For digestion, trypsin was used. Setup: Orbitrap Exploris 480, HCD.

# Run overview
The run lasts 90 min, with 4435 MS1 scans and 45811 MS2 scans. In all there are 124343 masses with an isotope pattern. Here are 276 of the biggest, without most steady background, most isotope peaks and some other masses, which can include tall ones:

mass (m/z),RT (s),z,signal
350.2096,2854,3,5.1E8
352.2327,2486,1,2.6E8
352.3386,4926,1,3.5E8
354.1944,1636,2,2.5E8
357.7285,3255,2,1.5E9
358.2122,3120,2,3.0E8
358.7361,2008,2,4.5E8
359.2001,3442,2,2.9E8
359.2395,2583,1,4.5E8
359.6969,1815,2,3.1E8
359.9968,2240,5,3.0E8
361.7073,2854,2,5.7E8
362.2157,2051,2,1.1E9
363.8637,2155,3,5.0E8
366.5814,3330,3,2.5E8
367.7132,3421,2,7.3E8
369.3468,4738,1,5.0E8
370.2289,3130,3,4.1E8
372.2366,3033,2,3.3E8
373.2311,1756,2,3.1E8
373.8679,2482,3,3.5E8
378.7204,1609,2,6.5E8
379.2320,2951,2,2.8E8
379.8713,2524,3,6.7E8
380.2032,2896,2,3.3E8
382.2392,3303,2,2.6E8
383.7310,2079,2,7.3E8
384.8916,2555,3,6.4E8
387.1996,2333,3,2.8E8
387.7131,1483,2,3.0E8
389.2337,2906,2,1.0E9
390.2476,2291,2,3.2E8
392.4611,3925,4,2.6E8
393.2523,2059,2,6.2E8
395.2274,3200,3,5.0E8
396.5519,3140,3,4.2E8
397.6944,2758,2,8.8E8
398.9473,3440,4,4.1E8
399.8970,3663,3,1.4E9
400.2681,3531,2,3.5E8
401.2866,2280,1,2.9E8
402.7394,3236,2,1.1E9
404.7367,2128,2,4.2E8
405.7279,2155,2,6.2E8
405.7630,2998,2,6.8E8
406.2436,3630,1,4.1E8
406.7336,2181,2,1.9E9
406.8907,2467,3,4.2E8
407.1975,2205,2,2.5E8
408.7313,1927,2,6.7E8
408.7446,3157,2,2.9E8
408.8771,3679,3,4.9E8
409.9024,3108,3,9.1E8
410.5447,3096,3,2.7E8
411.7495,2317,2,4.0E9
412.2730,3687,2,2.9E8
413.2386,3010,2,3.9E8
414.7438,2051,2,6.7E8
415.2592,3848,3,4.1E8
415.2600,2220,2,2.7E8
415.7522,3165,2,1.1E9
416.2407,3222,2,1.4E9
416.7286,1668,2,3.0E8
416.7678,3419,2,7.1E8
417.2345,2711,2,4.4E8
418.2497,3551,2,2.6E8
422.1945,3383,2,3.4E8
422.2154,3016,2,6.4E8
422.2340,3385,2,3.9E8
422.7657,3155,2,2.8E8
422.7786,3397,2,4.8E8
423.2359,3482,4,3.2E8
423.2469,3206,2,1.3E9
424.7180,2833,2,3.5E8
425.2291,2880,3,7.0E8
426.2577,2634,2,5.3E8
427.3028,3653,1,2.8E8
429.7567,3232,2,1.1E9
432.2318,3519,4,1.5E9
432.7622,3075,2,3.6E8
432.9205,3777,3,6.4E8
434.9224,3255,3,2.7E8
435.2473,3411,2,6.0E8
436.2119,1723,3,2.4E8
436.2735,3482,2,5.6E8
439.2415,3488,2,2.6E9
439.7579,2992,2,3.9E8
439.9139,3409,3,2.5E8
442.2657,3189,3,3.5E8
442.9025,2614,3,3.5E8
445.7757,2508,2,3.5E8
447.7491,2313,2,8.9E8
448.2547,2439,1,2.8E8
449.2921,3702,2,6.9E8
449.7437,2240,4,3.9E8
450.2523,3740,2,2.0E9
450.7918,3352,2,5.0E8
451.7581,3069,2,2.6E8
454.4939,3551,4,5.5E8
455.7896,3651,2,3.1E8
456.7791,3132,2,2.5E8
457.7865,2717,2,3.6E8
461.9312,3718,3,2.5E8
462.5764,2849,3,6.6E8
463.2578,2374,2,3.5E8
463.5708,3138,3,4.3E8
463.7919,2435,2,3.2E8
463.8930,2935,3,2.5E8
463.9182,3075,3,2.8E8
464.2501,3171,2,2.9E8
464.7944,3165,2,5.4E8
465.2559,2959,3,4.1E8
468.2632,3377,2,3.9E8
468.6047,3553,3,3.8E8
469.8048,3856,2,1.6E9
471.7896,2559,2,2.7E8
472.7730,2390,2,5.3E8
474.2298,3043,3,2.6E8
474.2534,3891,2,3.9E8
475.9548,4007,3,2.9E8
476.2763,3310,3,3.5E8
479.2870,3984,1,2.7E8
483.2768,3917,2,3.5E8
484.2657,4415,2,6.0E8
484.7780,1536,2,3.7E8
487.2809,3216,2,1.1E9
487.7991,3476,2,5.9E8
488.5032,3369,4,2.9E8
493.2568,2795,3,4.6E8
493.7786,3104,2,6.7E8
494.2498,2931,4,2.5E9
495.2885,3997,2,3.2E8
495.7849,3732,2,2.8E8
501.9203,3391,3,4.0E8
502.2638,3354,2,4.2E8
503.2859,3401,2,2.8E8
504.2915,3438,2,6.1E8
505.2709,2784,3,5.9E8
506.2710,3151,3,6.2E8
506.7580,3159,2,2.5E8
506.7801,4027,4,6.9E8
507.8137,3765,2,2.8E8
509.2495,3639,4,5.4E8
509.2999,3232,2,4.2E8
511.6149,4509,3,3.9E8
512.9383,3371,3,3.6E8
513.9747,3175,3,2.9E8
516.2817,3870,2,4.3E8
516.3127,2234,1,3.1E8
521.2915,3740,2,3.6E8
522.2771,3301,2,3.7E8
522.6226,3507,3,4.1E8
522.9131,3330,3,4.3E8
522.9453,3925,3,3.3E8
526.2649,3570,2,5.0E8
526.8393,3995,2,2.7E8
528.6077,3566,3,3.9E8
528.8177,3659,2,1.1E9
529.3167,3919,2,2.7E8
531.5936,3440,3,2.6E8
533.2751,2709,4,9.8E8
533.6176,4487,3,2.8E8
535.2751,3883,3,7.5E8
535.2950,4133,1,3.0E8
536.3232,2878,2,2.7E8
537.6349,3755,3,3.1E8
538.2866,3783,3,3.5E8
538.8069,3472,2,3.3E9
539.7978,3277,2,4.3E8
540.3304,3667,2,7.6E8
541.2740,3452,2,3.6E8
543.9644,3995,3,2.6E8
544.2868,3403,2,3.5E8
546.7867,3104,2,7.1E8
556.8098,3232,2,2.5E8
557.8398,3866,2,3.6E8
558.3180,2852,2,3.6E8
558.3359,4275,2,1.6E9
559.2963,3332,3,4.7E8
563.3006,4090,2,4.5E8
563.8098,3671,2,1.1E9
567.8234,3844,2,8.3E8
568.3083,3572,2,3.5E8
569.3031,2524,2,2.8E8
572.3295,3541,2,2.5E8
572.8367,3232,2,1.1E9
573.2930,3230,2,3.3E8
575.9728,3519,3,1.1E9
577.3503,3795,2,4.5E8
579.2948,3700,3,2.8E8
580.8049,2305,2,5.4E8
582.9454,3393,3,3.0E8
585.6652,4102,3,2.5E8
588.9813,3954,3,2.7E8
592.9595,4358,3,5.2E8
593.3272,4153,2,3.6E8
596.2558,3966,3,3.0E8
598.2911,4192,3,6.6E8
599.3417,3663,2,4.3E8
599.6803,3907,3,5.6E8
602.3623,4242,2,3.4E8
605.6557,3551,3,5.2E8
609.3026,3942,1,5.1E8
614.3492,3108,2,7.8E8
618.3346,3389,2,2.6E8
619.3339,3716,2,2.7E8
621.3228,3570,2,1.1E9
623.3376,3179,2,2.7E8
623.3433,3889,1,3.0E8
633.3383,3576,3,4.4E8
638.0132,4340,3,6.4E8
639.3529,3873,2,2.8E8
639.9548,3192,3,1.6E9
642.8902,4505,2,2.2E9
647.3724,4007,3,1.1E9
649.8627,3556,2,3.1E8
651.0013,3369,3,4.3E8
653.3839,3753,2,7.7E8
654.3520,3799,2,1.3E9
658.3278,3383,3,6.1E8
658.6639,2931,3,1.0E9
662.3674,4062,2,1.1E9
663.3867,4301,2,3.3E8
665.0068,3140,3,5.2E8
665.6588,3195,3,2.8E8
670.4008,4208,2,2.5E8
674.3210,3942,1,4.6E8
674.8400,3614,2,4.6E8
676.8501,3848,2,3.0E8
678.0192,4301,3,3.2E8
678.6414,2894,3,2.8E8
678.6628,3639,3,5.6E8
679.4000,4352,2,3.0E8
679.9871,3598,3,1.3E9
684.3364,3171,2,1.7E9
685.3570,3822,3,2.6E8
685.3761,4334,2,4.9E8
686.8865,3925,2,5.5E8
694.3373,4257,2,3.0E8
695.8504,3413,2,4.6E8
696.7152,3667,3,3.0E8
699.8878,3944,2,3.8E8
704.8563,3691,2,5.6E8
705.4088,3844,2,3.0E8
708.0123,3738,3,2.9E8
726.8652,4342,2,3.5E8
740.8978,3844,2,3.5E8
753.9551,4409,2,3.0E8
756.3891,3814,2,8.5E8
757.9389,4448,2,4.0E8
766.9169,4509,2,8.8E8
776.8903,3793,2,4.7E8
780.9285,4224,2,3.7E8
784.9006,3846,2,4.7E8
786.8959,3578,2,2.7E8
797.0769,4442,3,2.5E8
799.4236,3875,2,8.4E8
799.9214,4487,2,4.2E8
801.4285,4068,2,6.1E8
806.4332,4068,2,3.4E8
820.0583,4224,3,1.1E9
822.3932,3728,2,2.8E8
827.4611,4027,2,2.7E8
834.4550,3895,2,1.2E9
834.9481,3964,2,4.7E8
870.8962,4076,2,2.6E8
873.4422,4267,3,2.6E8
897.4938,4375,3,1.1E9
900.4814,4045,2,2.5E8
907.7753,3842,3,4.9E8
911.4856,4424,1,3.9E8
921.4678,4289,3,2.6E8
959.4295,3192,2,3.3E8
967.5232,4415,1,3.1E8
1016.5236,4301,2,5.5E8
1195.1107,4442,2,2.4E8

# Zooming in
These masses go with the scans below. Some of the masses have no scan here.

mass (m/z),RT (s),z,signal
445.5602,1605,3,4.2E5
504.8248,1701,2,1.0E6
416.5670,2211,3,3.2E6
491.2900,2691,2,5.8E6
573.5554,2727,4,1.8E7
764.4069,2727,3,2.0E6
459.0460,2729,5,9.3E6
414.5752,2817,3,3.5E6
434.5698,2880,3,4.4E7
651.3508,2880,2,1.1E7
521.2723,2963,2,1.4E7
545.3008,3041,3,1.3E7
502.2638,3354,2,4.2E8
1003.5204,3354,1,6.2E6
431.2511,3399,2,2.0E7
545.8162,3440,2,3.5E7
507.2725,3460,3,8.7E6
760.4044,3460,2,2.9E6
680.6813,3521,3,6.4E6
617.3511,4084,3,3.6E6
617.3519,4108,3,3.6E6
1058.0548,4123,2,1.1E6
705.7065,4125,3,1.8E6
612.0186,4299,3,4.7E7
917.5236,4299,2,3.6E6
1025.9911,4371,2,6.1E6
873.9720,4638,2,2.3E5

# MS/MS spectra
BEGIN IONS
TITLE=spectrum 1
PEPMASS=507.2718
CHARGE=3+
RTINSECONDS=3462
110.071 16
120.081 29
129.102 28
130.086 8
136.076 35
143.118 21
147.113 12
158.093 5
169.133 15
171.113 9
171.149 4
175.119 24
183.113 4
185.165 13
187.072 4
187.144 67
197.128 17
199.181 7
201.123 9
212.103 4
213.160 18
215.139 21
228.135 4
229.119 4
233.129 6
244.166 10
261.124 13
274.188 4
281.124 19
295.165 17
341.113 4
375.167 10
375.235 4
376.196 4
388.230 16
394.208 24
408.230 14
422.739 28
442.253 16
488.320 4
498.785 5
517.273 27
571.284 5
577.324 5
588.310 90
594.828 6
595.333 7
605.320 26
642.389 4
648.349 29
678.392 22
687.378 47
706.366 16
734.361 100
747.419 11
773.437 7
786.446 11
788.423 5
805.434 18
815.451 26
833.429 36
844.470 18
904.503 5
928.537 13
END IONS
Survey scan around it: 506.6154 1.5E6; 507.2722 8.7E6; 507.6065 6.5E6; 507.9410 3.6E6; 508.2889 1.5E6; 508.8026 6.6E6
Putative peptide: RWVYEVVAENVR
Estimated probability: 99%
Annotation: y1 (175.119), y2 (274.188), y3 (388.230), y4 (517.273), y5 (588.310), y6 (687.378), y7 (786.446), b3 (442.253), b4 (605.320), b5 (734.361), b6 (833.429), y1-17 (158.093), y5-17 (571.284), a4 (577.324), a5 (706.366), a6 (805.434), imm Y (136.076)

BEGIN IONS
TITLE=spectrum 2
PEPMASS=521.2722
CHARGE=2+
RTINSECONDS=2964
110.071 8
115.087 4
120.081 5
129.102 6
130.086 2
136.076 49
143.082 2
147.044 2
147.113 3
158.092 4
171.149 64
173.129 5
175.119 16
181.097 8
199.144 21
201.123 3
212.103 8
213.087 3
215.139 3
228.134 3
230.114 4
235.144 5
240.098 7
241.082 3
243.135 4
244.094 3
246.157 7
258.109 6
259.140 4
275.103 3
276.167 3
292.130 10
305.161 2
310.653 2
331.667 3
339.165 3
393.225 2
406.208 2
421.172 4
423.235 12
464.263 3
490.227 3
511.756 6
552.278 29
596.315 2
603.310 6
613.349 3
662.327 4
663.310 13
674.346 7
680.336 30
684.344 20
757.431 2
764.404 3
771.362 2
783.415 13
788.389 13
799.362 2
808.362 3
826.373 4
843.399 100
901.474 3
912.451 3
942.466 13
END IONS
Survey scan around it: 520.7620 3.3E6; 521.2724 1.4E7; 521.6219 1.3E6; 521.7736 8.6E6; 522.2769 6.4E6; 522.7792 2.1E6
Putative peptide: VVYQEFTR
Estimated probability: 99%
Annotation: y1 (175.119), y2 (276.167), y3 (423.235), y4 (552.278), y5 (680.336), y6 (843.399), y7 (942.466), b2 (199.144), y1-17 (158.092), y2-17 (259.140), y3-17 (406.208), y5-18 (662.327), y5-17 (663.310), y5-18(2+) (331.667), y6-17 (826.373), a2 (171.149), internal QE-28 (230.114), internal QE-18 (240.098), internal QE (258.109), internal YQ (292.130), internal YQE (421.172), imm F (120.081), imm Y (136.076)

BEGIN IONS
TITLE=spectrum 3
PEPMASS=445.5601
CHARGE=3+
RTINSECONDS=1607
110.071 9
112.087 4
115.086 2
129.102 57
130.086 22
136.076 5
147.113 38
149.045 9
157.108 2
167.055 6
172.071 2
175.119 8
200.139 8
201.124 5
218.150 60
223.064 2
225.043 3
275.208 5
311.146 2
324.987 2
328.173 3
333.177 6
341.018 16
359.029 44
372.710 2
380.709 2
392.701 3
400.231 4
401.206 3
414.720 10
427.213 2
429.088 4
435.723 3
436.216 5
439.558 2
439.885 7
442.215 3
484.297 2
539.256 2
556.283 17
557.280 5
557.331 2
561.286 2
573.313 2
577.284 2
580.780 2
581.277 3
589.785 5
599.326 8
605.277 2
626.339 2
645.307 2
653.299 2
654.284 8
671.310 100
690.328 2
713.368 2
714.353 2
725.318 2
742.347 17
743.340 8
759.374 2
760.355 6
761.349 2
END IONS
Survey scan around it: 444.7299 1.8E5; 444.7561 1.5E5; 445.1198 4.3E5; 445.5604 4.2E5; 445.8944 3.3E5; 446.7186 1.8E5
Putative peptide: RNGGGYSSRPQR
Estimated probability: 80%
Annotation: y1 (175.119), y3 (400.231), y11(2+) (589.785), b3 (328.173), b5 (442.215), b6 (605.277), b11(2+) (580.780), y1-18 (157.108), y5-17 (626.339), y6-17 (713.368), y11-17(2+) (581.277), b3-17 (311.146), a6 (577.284), precursor-18(3+) (439.558), precursor-17(3+) (439.885), imm R-17 (112.087), imm Y (136.076)

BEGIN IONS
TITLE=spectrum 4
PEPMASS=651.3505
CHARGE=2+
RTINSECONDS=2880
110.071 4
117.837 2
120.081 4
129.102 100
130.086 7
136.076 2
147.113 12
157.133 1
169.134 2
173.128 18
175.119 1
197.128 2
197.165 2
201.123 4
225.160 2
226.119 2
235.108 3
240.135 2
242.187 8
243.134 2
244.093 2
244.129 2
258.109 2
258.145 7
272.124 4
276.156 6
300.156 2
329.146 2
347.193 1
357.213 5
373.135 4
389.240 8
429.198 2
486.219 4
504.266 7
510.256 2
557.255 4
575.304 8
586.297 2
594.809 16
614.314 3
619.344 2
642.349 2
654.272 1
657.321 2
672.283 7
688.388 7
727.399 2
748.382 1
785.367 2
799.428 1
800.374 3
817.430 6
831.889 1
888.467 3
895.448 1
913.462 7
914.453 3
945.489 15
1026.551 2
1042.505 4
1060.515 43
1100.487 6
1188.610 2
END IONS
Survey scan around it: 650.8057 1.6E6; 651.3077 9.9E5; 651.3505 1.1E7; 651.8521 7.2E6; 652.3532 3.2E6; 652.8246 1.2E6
Putative peptide: LKDGAELADIEK
Estimated probability: 99%
Annotation: y1 (147.113), y2 (276.156), y3 (389.240), y4 (504.266), y5 (575.304), y6 (688.388), y7 (817.430), y8 (888.467), y9 (945.489), y10 (1060.515), y11 (1188.610), y11(2+) (594.809), b2 (242.187), b3 (357.213), b6 (614.314), b7 (727.399), b9 (913.462), b10 (1026.551), y1-18 (129.102), y1-17 (130.086), y2-18 (258.145), y10-18 (1042.505), y11-17(2+) (586.297), b2-17 (225.160), b9-18 (895.448), precursor-18(2+) (642.349), internal EL (243.134), internal DGA (244.093), internal KD (244.129), internal GAE (258.109), internal LAD (300.156), internal DGAE (373.135), internal ELAD (429.198)

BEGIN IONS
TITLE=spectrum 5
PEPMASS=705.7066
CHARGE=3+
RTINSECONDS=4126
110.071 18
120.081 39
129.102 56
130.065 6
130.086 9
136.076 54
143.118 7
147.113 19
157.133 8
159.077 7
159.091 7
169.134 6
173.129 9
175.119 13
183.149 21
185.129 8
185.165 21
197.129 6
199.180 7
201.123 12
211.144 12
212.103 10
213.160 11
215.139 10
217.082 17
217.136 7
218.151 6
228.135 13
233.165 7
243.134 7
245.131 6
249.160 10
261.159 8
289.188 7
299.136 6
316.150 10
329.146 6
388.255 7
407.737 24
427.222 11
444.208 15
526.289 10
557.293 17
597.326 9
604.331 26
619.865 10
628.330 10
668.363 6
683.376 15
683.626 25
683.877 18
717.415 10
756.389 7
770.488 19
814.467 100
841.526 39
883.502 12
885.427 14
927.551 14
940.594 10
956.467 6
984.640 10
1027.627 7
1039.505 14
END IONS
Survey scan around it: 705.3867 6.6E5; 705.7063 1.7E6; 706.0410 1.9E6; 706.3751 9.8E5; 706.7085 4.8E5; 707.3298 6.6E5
Putative peptide: TDVQIAQEATMLPISEVAAK
Estimated probability: 99%
Annotation: y1 (147.113), y2 (218.151), y3 (289.188), y4 (388.255), y6 (604.331), y7 (717.415), y8 (814.467), y8(2+) (407.737), y9 (927.551), b2 (217.082), b3 (316.150), b4 (444.208), b5 (557.293), b6 (628.330), b7 (756.389), b8 (885.427), b9 (956.467), y1-18 (129.102), y1-17 (130.086), y2-17 (201.123), b10-18 (1039.505), internal AQE (329.146), internal PISE (427.222), internal PISEV (526.289), internal PISEVA (597.326)

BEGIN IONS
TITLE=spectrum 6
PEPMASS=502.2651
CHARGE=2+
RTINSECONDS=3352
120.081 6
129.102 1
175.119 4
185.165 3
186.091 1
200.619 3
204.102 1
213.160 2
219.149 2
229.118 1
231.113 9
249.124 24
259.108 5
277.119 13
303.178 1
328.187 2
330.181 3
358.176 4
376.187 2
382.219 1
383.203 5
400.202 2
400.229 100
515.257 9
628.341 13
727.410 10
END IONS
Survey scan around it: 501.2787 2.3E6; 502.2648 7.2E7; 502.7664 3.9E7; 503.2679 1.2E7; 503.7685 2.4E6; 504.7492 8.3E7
Putative peptide: EFVLDPGAR
Estimated probability: 99%
Annotation: y1 (175.119), y3 (303.178), y4 (400.229), y4(2+) (200.619), y5 (515.257), y6 (628.341), y7 (727.410), b2 (277.119), b3 (376.187), y4-18 (382.219), y4-17 (383.203), b2-18 (259.108), b3-18 (358.176), a2 (249.124), internal VL-28 (185.165), internal VL (213.160), internal LD (229.118), internal VLD (328.187), imm F (120.081)

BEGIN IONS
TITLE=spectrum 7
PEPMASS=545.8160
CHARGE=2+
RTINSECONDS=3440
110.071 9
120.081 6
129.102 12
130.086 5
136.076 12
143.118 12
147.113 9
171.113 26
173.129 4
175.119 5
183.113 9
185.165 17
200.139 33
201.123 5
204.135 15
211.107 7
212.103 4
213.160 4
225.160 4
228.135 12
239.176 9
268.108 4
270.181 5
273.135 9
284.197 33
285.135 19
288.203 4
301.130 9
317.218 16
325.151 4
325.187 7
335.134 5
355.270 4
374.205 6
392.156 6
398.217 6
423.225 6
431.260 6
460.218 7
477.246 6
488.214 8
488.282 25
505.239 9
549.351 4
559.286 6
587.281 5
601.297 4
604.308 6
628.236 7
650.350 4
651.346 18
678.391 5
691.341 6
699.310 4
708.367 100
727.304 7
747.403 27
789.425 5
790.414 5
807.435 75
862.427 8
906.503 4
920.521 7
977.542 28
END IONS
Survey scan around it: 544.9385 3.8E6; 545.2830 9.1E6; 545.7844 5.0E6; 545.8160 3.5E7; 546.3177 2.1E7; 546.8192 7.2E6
Putative peptide: IGIVGYGNLGK
Estimated probability: 99%
Annotation: y1 (147.113), y2 (204.135), y3 (317.218), y4 (431.260), y5 (488.282), y6 (651.346), y7 (708.367), y8 (807.435), y9 (920.521), y10 (977.542), b2 (171.113), b3 (284.197), y1-18 (129.102), y1-17 (130.086), y7-17 (691.341), y8-17 (790.414), a2 (143.118), internal IV-28 (185.165), internal NL-28 (200.139), internal IV (213.160), internal NL (228.135), internal GIV (270.181), internal YGN (335.134), internal GYGN (392.156), imm Y (136.076)

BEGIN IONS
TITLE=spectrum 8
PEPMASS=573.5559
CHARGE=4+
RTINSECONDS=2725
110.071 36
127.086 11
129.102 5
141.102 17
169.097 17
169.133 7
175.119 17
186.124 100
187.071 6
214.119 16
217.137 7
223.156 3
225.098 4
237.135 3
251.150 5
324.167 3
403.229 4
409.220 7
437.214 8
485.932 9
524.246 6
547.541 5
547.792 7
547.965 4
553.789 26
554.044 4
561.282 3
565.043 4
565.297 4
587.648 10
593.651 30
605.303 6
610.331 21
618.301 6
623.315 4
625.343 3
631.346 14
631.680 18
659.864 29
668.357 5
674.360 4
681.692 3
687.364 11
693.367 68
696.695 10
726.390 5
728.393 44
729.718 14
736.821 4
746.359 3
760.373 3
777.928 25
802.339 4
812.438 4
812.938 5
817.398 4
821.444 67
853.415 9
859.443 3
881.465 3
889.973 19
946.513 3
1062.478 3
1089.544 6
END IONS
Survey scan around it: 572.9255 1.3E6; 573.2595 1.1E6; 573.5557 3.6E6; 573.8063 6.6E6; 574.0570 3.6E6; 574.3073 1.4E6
Putative peptide: NVGELHSVHVIPRPHSEVER
Estimated probability: 99%
Annotation: y1 (175.119), y3 (403.229), y7 (853.415), y9(2+) (553.789), y10(2+) (610.331), y11(2+) (659.864), y12(2+) (728.393), y12(3+) (485.932), y13(2+) (777.928), y14(2+) (821.444), y14(3+) (547.965), y15(2+) (889.973), y15(3+) (593.651), y16(2+) (946.513), y16(3+) (631.346), y17(3+) (674.360), y18(3+) (693.367), y19(3+) (726.390), b2 (214.119), y9-17 (1089.544), y14-18(2+) (812.438), y14-17(2+) (812.938), y15-17(2+) (881.465), a2 (186.124), internal GE (187.071), internal LH-28 (223.156), internal HS (225.098), internal VH (237.135), internal LH (251.150), internal HSV (324.167), internal GELH (437.214), imm H (110.071), y16(3+) iso1 (631.680)

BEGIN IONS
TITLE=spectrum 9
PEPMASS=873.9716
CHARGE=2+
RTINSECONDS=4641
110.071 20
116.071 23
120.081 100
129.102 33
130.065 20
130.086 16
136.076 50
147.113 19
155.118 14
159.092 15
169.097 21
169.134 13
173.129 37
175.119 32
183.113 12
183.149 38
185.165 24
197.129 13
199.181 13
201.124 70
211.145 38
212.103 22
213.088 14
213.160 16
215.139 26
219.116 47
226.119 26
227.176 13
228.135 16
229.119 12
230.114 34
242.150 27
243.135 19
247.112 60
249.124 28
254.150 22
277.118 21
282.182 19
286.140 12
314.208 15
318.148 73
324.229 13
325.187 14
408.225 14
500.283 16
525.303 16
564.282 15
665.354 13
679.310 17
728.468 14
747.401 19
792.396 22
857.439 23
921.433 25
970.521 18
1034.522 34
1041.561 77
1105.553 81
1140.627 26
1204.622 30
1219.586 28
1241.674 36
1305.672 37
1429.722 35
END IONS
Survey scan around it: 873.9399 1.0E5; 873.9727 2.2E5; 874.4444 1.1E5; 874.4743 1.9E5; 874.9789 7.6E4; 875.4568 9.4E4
Putative peptide: SLLQTVALEIDM(ox)IER
Estimated probability: 99%
Annotation: y1 (175.119), y4 (564.282), y5 (679.310), y6 (792.396), y7 (921.433), y8 (1034.522), y9 (1105.553), y10 (1204.622), y11 (1305.672), b2 (201.124), b3 (314.208), y4-64 (500.283), y7-64 (857.439), y8-64 (970.521), y9-64 (1041.561), y10-64 (1140.627), y11-64 (1241.674), b2-18 (183.113), b5-18 (525.303), a2 (173.129)

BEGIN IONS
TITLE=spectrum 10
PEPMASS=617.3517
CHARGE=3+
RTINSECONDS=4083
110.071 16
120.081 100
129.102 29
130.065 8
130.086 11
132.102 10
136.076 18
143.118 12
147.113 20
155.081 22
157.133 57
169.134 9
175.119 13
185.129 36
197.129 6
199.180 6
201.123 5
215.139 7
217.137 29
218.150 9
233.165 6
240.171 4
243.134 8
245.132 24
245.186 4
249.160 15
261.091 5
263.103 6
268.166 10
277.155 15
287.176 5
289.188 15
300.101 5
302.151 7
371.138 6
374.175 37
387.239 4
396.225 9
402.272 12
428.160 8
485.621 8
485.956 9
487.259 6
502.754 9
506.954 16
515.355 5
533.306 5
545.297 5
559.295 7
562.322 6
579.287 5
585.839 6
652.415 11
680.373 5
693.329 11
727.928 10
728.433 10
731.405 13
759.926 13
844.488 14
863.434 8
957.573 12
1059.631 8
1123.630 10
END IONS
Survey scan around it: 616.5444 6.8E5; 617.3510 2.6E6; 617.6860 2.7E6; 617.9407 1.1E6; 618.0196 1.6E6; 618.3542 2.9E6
Putative peptide: AIFPGIQGGPLM(ox)HIIAAK
Estimated probability: 99%
Annotation: y1 (147.113), y2 (218.150), y3 (289.188), y4 (402.272), y5 (515.355), y6 (652.415), y11 (1123.630), y11(2+) (562.322), y15(2+) (759.926), y15(3+) (506.954), b2 (185.129), y1-18 (129.102), y1-17 (130.086), y2-17 (201.123), y11-64 (1059.631), y15-64(2+) (727.928), a2 (157.133), internal PGI (268.166), internal FPG (302.151), internal PGIQ (396.225), imm H (110.071), imm F (120.081), y15-64(2+) iso1 (728.433)

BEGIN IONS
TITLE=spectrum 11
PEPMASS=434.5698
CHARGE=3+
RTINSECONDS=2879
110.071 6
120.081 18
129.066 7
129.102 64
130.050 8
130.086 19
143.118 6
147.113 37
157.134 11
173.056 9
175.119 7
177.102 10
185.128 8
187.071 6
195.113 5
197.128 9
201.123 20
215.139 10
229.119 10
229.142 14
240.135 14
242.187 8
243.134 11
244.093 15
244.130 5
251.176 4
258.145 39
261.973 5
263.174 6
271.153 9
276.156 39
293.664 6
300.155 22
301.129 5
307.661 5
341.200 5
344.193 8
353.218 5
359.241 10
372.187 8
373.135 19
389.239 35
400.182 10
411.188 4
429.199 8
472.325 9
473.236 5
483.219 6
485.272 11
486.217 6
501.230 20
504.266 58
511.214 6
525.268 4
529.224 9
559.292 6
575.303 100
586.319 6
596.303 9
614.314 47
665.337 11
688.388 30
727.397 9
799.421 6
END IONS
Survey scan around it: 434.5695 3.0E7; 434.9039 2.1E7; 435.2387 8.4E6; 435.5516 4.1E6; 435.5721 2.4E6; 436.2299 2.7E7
The same neutral mass as scan 4, in a different charge state and at about the same time. Shared peaks include that scan's b6, b7, y1, y2, y3, y4, y5 and y6.
Putative peptide: LKDGAELADIEK
Estimated probability: 99%
Annotation: y1 (147.113), y2 (276.156), y3 (389.239), y4 (504.266), y5 (575.303), y6 (688.388), b2 (242.187), b5 (485.272), b6 (614.314), b6(2+) (307.661), b7 (727.397), y1-18 (129.102), y1-17 (130.086), y2-18 (258.145), y7-18 (799.421), b6-18 (596.303), a6 (586.319), internal GA (129.066), internal LA-28 (157.134), internal DG (173.056), internal LA (185.128), internal AD (187.071), internal DI-28 (201.123), internal EL-28 (215.139), internal DI (229.119), internal EL (243.134), internal DGA (244.093), internal KD (244.130), internal LAD (300.155), internal KDGA (372.187), internal DGAE (373.135), internal ELAD (429.199)

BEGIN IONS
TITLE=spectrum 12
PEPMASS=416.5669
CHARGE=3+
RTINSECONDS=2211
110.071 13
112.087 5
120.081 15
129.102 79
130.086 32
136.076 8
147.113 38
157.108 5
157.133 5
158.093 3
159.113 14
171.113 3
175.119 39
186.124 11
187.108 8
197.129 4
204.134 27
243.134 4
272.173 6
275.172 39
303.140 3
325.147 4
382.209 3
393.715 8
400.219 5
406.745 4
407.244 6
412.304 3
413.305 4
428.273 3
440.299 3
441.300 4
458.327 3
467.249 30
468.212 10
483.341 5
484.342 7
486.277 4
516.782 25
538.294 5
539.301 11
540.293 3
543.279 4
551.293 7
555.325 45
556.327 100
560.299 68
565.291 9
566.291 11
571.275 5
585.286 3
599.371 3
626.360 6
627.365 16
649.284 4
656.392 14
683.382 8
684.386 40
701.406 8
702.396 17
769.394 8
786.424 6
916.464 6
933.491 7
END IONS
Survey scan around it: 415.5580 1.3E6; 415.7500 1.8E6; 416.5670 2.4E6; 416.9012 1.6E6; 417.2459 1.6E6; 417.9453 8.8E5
Putative peptide: KSVFGTAERPR
Estimated probability: 99%
Annotation: y1 (175.119), y2 (272.173), y3 (428.273), y7 (786.424), y7(2+) (393.715), y8 (933.491), y8(2+) (467.249), y9(2+) (516.782), y10(2+) (560.299), y1-18 (157.108), y1-17 (158.093), y4-18 (539.301), y4-17 (540.293), y7-17 (769.394), y8-17 (916.464), y10-18(2+) (551.293), imm R-17 (112.087), imm F (120.081)
Likely also present: RLGIDAGK [z=2] - y1 (147.113), y2 (204.134), y3 (275.172), b4 (440.299), b5 (555.325), b6 (626.360), b7 (683.382)

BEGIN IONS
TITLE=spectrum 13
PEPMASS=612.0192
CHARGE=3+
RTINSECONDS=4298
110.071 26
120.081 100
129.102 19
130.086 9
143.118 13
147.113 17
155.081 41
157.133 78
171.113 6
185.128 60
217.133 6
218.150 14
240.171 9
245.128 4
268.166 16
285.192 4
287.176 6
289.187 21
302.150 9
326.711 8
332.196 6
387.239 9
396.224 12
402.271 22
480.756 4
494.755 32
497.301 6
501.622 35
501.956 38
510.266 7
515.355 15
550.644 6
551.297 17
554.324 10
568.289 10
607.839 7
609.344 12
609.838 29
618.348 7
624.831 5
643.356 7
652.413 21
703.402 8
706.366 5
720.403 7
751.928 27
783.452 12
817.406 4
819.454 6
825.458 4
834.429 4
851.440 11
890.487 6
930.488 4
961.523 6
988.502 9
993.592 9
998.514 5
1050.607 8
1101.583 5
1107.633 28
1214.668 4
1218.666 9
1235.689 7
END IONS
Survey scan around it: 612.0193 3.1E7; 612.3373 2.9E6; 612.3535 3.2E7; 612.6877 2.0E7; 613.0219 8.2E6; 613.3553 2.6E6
Compared with scan 10, the neutral mass is about 16.00 Da lighter. The peaks in common include that scan's b2, y1, y2, y3, y4, y5 and y6. Moved by the same mass, divided by the ion's charge: scan 10's y11 to 1107.633, y11(2+) to 554.324, y15(2+) to 751.928, y15(3+) to 501.622.
Putative peptide: AIFPGIQGGPLMHIIAAK
Estimated probability: 99%
Annotation: y1 (147.113), y2 (218.150), y3 (289.187), y4 (402.271), y5 (515.355), y6 (652.413), y6(2+) (326.711), y7 (783.452), y9 (993.592), y9(2+) (497.301), y10 (1050.607), y11 (1107.633), y11(2+) (554.324), y12 (1235.689), y12(2+) (618.348), y14(2+) (703.402), y15(2+) (751.928), y15(3+) (501.622), y16(2+) (825.458), y16(3+) (550.644), b2 (185.128), b3 (332.196), y1-18 (129.102), y1-17 (130.086), y12-17 (1218.666), y12-17(2+) (609.838), a2 (157.133), internal GI-28 (143.118), internal PG (155.081), internal GI (171.113), internal FP-28 (217.133), internal FP (245.128), internal PGI (268.166), internal FPG (302.150), internal PGIQ (396.224), internal PGIQGG (510.266), imm H (110.071), imm F (120.081), y15(3+) iso1 (501.956)

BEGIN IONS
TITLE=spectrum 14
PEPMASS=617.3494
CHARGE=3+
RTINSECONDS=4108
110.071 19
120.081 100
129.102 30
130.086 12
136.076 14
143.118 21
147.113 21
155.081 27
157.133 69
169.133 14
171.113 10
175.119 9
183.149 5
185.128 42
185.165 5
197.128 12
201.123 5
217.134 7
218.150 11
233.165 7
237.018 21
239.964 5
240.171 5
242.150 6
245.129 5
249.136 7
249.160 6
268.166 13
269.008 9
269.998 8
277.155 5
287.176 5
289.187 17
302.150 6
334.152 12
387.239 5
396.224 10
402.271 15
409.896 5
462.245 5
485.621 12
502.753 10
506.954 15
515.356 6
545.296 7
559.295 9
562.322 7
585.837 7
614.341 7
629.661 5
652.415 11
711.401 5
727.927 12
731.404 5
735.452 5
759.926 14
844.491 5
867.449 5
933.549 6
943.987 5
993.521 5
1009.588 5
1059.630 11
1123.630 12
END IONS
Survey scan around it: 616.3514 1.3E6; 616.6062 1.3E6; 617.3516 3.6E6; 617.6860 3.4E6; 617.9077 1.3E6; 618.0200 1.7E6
The same precursor as scan 10 and at about the same time. Recurring here: scan 10's y3, y4, y5, y6, y11, y11(2+), y15(2+) and y15(3+).
Putative peptide: AIFPGIQGGPLM(ox)HIIAAK
Estimated probability: 99%
Annotation: y1 (147.113), y2 (218.150), y3 (289.187), y4 (402.271), y5 (515.356), y6 (652.415), y9 (1009.588), y11 (1123.630), y11(2+) (562.322), y14(2+) (711.401), y15(2+) (759.926), y15(3+) (506.954), b2 (185.128), y1-18 (129.102), y1-17 (130.086), y2-17 (201.123), y7-64 (735.452), y11-64 (1059.630), y15-64(2+) (727.927), a2 (157.133), internal GI-28 (143.118), internal PG (155.081), internal GI (171.113), internal FP-28 (217.134), internal IQ (242.150), internal FP (245.129), internal PGI (268.166), internal FPG (302.150), internal PGIQ (396.224), imm H (110.071), imm F (120.081)

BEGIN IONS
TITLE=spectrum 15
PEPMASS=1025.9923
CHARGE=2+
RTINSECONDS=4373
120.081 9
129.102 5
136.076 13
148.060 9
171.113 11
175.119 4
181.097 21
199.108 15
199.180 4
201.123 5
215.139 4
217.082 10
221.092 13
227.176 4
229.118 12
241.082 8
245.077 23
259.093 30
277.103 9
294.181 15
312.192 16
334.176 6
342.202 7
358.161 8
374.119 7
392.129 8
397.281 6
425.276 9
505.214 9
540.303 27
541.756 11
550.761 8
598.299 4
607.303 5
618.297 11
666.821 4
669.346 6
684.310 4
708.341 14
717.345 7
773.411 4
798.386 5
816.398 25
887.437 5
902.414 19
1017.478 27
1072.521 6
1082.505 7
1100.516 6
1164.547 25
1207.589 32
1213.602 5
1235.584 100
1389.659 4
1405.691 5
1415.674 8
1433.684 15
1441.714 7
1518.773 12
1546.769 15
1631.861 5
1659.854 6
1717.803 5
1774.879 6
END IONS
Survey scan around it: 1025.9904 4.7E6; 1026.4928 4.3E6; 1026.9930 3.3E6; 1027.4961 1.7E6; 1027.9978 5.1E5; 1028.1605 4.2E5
Putative peptide: YGLPWREDFAPTLLDEE
Estimated probability: 99%
Annotation: y1 (148.060), y2 (277.103), y3 (392.129), y4 (505.214), y5 (618.297), y7 (816.398), y8 (887.437), y14 (1717.803), b2 (221.092), b3 (334.176), b6 (773.411), b8 (1017.478), b9 (1164.547), b10 (1235.584), b11(2+) (666.821), b12 (1433.684), b12(2+) (717.345), b13 (1546.769), b14 (1659.854), b15 (1774.879), y2-18 (259.093), y3-18 (374.119), y7-18 (798.386), b12-18 (1415.674), b12-18(2+) (708.341), a10 (1207.589), a12 (1405.691), a13 (1518.773), a14 (1631.861), internal GL (171.113), internal PT-18 (181.097), internal PT (199.108), internal LL-28 (199.180), internal LD-28 (201.123), internal TL (215.139), internal ED-28 (217.082), internal LL (227.176), internal LD (229.118), internal ED (245.077), internal PTL-18 (294.181), internal PTL (312.192), internal LLD (342.202), internal LDE (358.161), internal PTLL (425.276), internal PTLLD (540.303), internal PTLLDE (669.346), internal PWRED (684.310), imm F (120.081), imm Y (136.076)

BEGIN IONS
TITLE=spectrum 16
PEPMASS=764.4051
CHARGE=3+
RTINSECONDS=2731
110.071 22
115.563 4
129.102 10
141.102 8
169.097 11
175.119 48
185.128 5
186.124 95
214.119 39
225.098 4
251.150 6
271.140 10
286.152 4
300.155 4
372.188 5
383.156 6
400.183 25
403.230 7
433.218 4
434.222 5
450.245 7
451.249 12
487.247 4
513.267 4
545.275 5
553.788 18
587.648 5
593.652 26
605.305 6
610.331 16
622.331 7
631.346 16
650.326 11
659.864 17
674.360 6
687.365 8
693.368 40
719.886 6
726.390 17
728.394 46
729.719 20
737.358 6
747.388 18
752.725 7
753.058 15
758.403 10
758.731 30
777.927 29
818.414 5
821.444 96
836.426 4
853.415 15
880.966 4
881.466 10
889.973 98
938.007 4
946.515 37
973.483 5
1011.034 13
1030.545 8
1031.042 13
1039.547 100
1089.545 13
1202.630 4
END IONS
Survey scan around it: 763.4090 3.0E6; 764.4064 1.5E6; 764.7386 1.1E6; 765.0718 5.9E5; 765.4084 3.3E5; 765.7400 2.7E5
Same neutral mass as scan 8, in a different charge state and at about the same time. Recurring here: that scan's y12(2+), y13(2+), y14(2+), y15(2+), y16(2+), y17(3+), y18(3+) and y19(3+).
Putative peptide: NVGELHSVHVIPRPHSEVER
Estimated probability: 99%
Annotation: y1 (175.119), y3 (403.230), y7 (853.415), y9(2+) (553.788), y10(2+) (610.331), y11(2+) (659.864), y12(2+) (728.394), y13(2+) (777.927), y14(2+) (821.444), y15(2+) (889.973), y16(2+) (946.515), y17(2+) (1011.034), y17(3+) (674.360), y18(2+) (1039.547), y18(3+) (693.368), y19(3+) (726.390), b2 (214.119), b3 (271.140), b4 (400.183), b5 (513.267), b6 (650.326), b7 (737.358), b8 (836.426), b9 (973.483), b9(2+) (487.247), y2-18 (286.152), y9-17 (1089.545), y9-17(2+) (545.275), y10-17 (1202.630), y15-18(2+) (880.966), y15-17(2+) (881.466), y16-17(2+) (938.007), y18-18(2+) (1030.545), y18-17(2+) (1031.042), b4-17 (383.156), b8-18 (818.414), a2 (186.124), a4 (372.188), a6 (622.331), precursor-18(3+) (758.403), precursor-17(3+) (758.731), internal HS (225.098), internal LH (251.150), internal GEL (300.155), imm H (110.071)

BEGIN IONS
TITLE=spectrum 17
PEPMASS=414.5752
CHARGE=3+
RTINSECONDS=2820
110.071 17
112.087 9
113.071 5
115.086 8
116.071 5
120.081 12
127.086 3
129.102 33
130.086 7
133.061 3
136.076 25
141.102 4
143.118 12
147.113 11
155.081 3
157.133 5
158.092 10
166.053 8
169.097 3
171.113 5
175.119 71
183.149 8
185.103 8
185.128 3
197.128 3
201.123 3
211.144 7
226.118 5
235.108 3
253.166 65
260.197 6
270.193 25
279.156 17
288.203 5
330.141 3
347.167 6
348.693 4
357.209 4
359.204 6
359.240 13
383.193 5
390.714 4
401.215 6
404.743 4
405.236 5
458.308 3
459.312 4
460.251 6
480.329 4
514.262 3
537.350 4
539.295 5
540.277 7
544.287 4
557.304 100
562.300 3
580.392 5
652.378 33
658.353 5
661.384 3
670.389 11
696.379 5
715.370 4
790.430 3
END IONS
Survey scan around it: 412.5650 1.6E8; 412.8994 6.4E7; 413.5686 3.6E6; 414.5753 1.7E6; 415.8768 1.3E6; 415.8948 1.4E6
Putative peptide: IGPALEGKTDLK
Estimated probability: 75%
Annotation: y1 (147.113), y2 (260.197), y6 (661.384), y7 (790.430), b2 (171.113), y1-18 (129.102), y1-17 (130.086), y3-18 (357.209), b11-18(2+) (539.295), a2 (143.118)

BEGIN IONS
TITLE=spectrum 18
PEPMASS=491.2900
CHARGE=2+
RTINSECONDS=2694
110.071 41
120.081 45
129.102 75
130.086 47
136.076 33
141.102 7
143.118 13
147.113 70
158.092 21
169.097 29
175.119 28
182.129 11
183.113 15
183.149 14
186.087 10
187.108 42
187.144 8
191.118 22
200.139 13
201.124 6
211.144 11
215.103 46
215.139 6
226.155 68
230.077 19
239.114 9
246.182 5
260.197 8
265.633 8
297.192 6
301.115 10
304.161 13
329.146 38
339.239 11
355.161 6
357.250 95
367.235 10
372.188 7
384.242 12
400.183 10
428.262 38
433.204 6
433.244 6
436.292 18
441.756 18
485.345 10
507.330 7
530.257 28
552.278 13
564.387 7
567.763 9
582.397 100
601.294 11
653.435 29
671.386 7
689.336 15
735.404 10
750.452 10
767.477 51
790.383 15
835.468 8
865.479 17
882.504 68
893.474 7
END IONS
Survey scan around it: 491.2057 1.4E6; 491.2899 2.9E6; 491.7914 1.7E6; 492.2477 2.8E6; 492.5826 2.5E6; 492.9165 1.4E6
Putative peptide: VDNAPKPIK
Estimated probability: 99%
Annotation: y1 (147.113), y2 (260.197), y3 (357.250), y4 (485.345), y5 (582.397), y6 (653.435), y7 (767.477), y7(2+) (384.242), y8 (882.504), y8(2+) (441.756), b2 (215.103), b3 (329.146), b4 (400.183), b8 (835.468), y1-18 (129.102), y1-17 (130.086), y3-18 (339.239), y7-17 (750.452), y8-17 (865.479), y8-17(2+) (433.244), b6-18(2+) (304.161), a2 (187.108), a4 (372.188), internal AP-28 (141.102), internal NA-28 (158.092), internal AP (169.097), internal PI-28 (183.149), internal NA (186.087), internal PI (211.144), internal PK (226.155), internal DN (230.077), internal APK (297.192), internal DNA (301.115), internal PKPI (436.292)

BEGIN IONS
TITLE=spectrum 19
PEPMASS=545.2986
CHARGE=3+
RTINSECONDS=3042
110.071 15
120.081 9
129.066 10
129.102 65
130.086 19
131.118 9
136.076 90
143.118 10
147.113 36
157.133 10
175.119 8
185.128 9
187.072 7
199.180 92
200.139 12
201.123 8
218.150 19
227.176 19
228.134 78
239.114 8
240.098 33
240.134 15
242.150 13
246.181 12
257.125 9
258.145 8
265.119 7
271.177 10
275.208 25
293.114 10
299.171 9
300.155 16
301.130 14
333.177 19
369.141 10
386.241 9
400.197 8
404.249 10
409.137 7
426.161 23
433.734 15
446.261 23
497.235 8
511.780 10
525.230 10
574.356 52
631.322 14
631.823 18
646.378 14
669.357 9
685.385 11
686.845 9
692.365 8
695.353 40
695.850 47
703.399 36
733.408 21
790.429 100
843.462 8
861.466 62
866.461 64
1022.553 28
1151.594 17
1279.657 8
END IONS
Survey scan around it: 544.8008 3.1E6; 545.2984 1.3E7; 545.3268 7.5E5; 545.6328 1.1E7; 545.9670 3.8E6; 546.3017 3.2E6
Putative peptide: LLQQEGVYEGLEKK
Estimated probability: 99%
Annotation: y1 (147.113), y2 (275.208), y3 (404.249), y5 (574.356), y6 (703.399), y7 (866.461), y7(2+) (433.734), y9 (1022.553), y9(2+) (511.780), y10 (1151.594), y11 (1279.657), b2 (227.176), b6 (669.357), y1-18 (129.102), y1-17 (130.086), y3-18 (386.241), y6-18 (685.385), y11-18(2+) (631.322), y11-17(2+) (631.823), y12-18(2+) (695.353), y12-17(2+) (695.850), a2 (199.180), internal EG (187.072), internal EK-18 (240.134), internal LQ (242.150), internal QQ (257.125), internal EK (258.145), internal YE-28 (265.119), internal YE (293.114), internal EGL (300.155), imm Y (136.076)
Likely also present: GGLAGSTVLDAK [z=2] - y2 (218.150), b3 (228.134), b4 (299.171), y3 (333.177), y4 (446.261), y6 (646.378), y7 (733.408), y8 (790.429), y9 (861.466)

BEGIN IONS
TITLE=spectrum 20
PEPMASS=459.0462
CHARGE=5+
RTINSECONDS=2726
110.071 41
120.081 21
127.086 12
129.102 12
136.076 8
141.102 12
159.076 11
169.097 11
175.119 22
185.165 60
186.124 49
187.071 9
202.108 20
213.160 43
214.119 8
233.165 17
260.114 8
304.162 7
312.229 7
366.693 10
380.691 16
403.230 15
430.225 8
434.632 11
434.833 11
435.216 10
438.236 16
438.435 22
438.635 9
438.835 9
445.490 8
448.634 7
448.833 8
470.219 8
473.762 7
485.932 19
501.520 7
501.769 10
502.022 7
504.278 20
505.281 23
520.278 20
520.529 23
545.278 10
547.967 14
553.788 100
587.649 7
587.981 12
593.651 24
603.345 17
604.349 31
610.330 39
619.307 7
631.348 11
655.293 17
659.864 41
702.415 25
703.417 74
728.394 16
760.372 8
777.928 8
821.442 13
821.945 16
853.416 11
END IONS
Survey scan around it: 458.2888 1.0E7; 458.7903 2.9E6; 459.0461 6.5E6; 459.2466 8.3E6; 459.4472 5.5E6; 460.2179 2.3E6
Same neutral mass as scan 8, at another charge and at about the same time. Shared peaks include scan 8's y11(2+), y12(2+), y12(3+), y13(2+), y14(2+), y14(3+), y15(3+) and y16(3+).
Putative peptide: NVGELHSVHVIPRPHSEVER
Estimated probability: 99%
Annotation: y1 (175.119), y2 (304.162), y3 (403.230), y5 (619.307), y7 (853.416), y9(2+) (553.788), y10(2+) (610.330), y11(2+) (659.864), y12(2+) (728.394), y12(3+) (485.932), y13(2+) (777.928), y14(2+) (821.442), y14(3+) (547.967), y15(3+) (593.651), y16(3+) (631.348), b2 (214.119), y9-17(2+) (545.278), a2 (186.124), imm H (110.071), y14(2+) iso1 (821.945)
Likely also present: VIVVGAAASK [z=2] - b2 (213.160), b3 (312.229), y6 (504.278), y7 (603.345), y8 (702.415)

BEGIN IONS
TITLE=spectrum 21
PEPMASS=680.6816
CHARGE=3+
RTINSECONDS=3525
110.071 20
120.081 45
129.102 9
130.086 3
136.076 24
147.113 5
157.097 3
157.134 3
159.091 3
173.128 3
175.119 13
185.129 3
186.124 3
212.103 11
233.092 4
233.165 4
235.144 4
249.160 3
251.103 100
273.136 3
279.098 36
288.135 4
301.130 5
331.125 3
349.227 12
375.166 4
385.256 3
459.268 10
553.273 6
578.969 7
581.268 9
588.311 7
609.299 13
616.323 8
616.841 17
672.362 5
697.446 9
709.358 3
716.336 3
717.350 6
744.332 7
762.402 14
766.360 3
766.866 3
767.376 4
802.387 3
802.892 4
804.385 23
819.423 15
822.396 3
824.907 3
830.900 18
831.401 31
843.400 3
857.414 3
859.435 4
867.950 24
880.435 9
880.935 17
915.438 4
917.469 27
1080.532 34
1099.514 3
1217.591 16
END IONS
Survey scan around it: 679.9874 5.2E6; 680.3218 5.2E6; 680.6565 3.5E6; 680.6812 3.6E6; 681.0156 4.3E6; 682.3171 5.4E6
Putative peptide: GTFPNYQGSIYDGVRPLR
Estimated probability: 90%
Annotation: y1 (175.119), y3 (385.256), y6 (697.446), y6(2+) (349.227), y11(2+) (616.841), y13(2+) (762.402), y14(2+) (819.423), y15(2+) (867.950), y15(3+) (578.969), y12-17(2+) (672.362), y15-17(2+) (859.435), b3-18 (288.135), internal PNY (375.166), imm F (120.081), imm Y (136.076)
Likely also present: DYVGADSLHYLSEEGVQR [z=3] - b2 (279.098), y4 (459.268), y5 (588.311), y6 (717.350), y7 (804.385), y8 (917.469), y9 (1080.532), y10 (1217.591)

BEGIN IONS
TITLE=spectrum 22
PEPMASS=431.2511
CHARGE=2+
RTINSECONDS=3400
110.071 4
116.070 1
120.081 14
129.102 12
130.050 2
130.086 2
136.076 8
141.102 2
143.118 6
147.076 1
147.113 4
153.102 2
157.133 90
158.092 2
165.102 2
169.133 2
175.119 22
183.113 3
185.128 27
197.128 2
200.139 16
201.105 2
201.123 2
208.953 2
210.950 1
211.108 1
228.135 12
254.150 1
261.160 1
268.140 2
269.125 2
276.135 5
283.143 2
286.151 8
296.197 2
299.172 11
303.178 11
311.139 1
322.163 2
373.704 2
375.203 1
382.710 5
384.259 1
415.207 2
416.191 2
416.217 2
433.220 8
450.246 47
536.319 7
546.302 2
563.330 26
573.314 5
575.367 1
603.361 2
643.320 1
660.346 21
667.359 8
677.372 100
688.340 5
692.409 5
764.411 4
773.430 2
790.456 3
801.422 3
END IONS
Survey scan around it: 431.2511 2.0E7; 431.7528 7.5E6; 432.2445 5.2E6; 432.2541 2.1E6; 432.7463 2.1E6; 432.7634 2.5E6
Putative peptide: ALNIFQR
Estimated probability: 95%
Annotation: y1 (175.119), y2 (303.178), y3 (450.246), y4 (563.330), y5 (677.372), y6 (790.456), b2 (185.128), b3 (299.172), y1-17 (158.092), y2-17 (286.151), y3-17 (433.220), y4-17 (546.302), y5-17 (660.346), y6-17 (773.430), a2 (157.133), internal LN-28 (200.139), internal LN (228.135), internal IF (261.160), internal FQ (276.135), internal NIF (375.203), imm F (120.081)

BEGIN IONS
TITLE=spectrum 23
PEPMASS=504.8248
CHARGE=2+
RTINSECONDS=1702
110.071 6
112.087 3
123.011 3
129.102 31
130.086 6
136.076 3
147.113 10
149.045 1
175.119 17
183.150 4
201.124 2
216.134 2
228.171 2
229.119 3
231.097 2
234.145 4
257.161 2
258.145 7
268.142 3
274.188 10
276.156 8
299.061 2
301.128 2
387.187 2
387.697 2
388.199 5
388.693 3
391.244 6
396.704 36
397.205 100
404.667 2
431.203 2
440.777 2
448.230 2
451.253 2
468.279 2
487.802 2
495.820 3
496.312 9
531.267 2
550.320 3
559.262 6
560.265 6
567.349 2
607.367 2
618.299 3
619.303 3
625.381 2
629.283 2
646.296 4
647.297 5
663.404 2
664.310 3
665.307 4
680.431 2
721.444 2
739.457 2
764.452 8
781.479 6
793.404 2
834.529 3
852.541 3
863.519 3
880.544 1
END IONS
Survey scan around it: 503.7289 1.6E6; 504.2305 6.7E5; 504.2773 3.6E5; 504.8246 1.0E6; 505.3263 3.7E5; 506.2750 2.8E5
Putative peptide: KVTIVHRR
Estimated probability: 99%
Annotation: y1 (175.119), y3 (468.279), y4 (567.349), y5 (680.431), y6 (781.479), y6(2+) (391.244), y7 (880.544), y7(2+) (440.777), b2 (228.171), b7 (834.529), y3-17 (451.253), y4-17 (550.320), y5-17 (663.404), y6-17 (764.452), y7-17 (863.519), precursor-18(2+) (495.820), precursor-17(2+) (496.312), imm H (110.071), imm R-17 (112.087)

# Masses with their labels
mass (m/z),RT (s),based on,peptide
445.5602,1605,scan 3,RNGGGYSSRPQR (uncertain)
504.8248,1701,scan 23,KVTIVHRR
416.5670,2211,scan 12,KSVFGTAERPR
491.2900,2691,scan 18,VDNAPKPIK
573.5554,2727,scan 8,NVGELHSVHVIPRPHSEVER
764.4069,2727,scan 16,NVGELHSVHVIPRPHSEVER
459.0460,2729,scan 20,NVGELHSVHVIPRPHSEVER
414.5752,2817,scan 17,IGPALEGKTDLK (uncertain)
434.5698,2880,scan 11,LKDGAELADIEK
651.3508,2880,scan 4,LKDGAELADIEK
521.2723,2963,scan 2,VVYQEFTR
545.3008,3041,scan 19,LLQQEGVYEGLEKK
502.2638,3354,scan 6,EFVLDPGAR
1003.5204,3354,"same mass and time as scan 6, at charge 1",EFVLDPGAR
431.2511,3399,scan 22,ALNIFQR
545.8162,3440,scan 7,IGIVGYGNLGK
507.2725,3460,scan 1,RWVYEVVAENVR
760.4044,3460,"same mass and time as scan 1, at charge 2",RWVYEVVAENVR
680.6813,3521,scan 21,GTFPNYQGSIYDGVRPLR
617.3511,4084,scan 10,AIFPGIQGGPLM(ox)HIIAAK
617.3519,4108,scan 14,AIFPGIQGGPLM(ox)HIIAAK
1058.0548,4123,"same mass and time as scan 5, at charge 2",TDVQIAQEATMLPISEVAAK
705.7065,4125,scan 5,TDVQIAQEATMLPISEVAAK
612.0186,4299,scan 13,AIFPGIQGGPLMHIIAAK
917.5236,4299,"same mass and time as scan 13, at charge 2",AIFPGIQGGPLMHIIAAK
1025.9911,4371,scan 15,YGLPWREDFAPTLLDEE
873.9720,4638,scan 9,SLLQTVALEIDM(ox)IER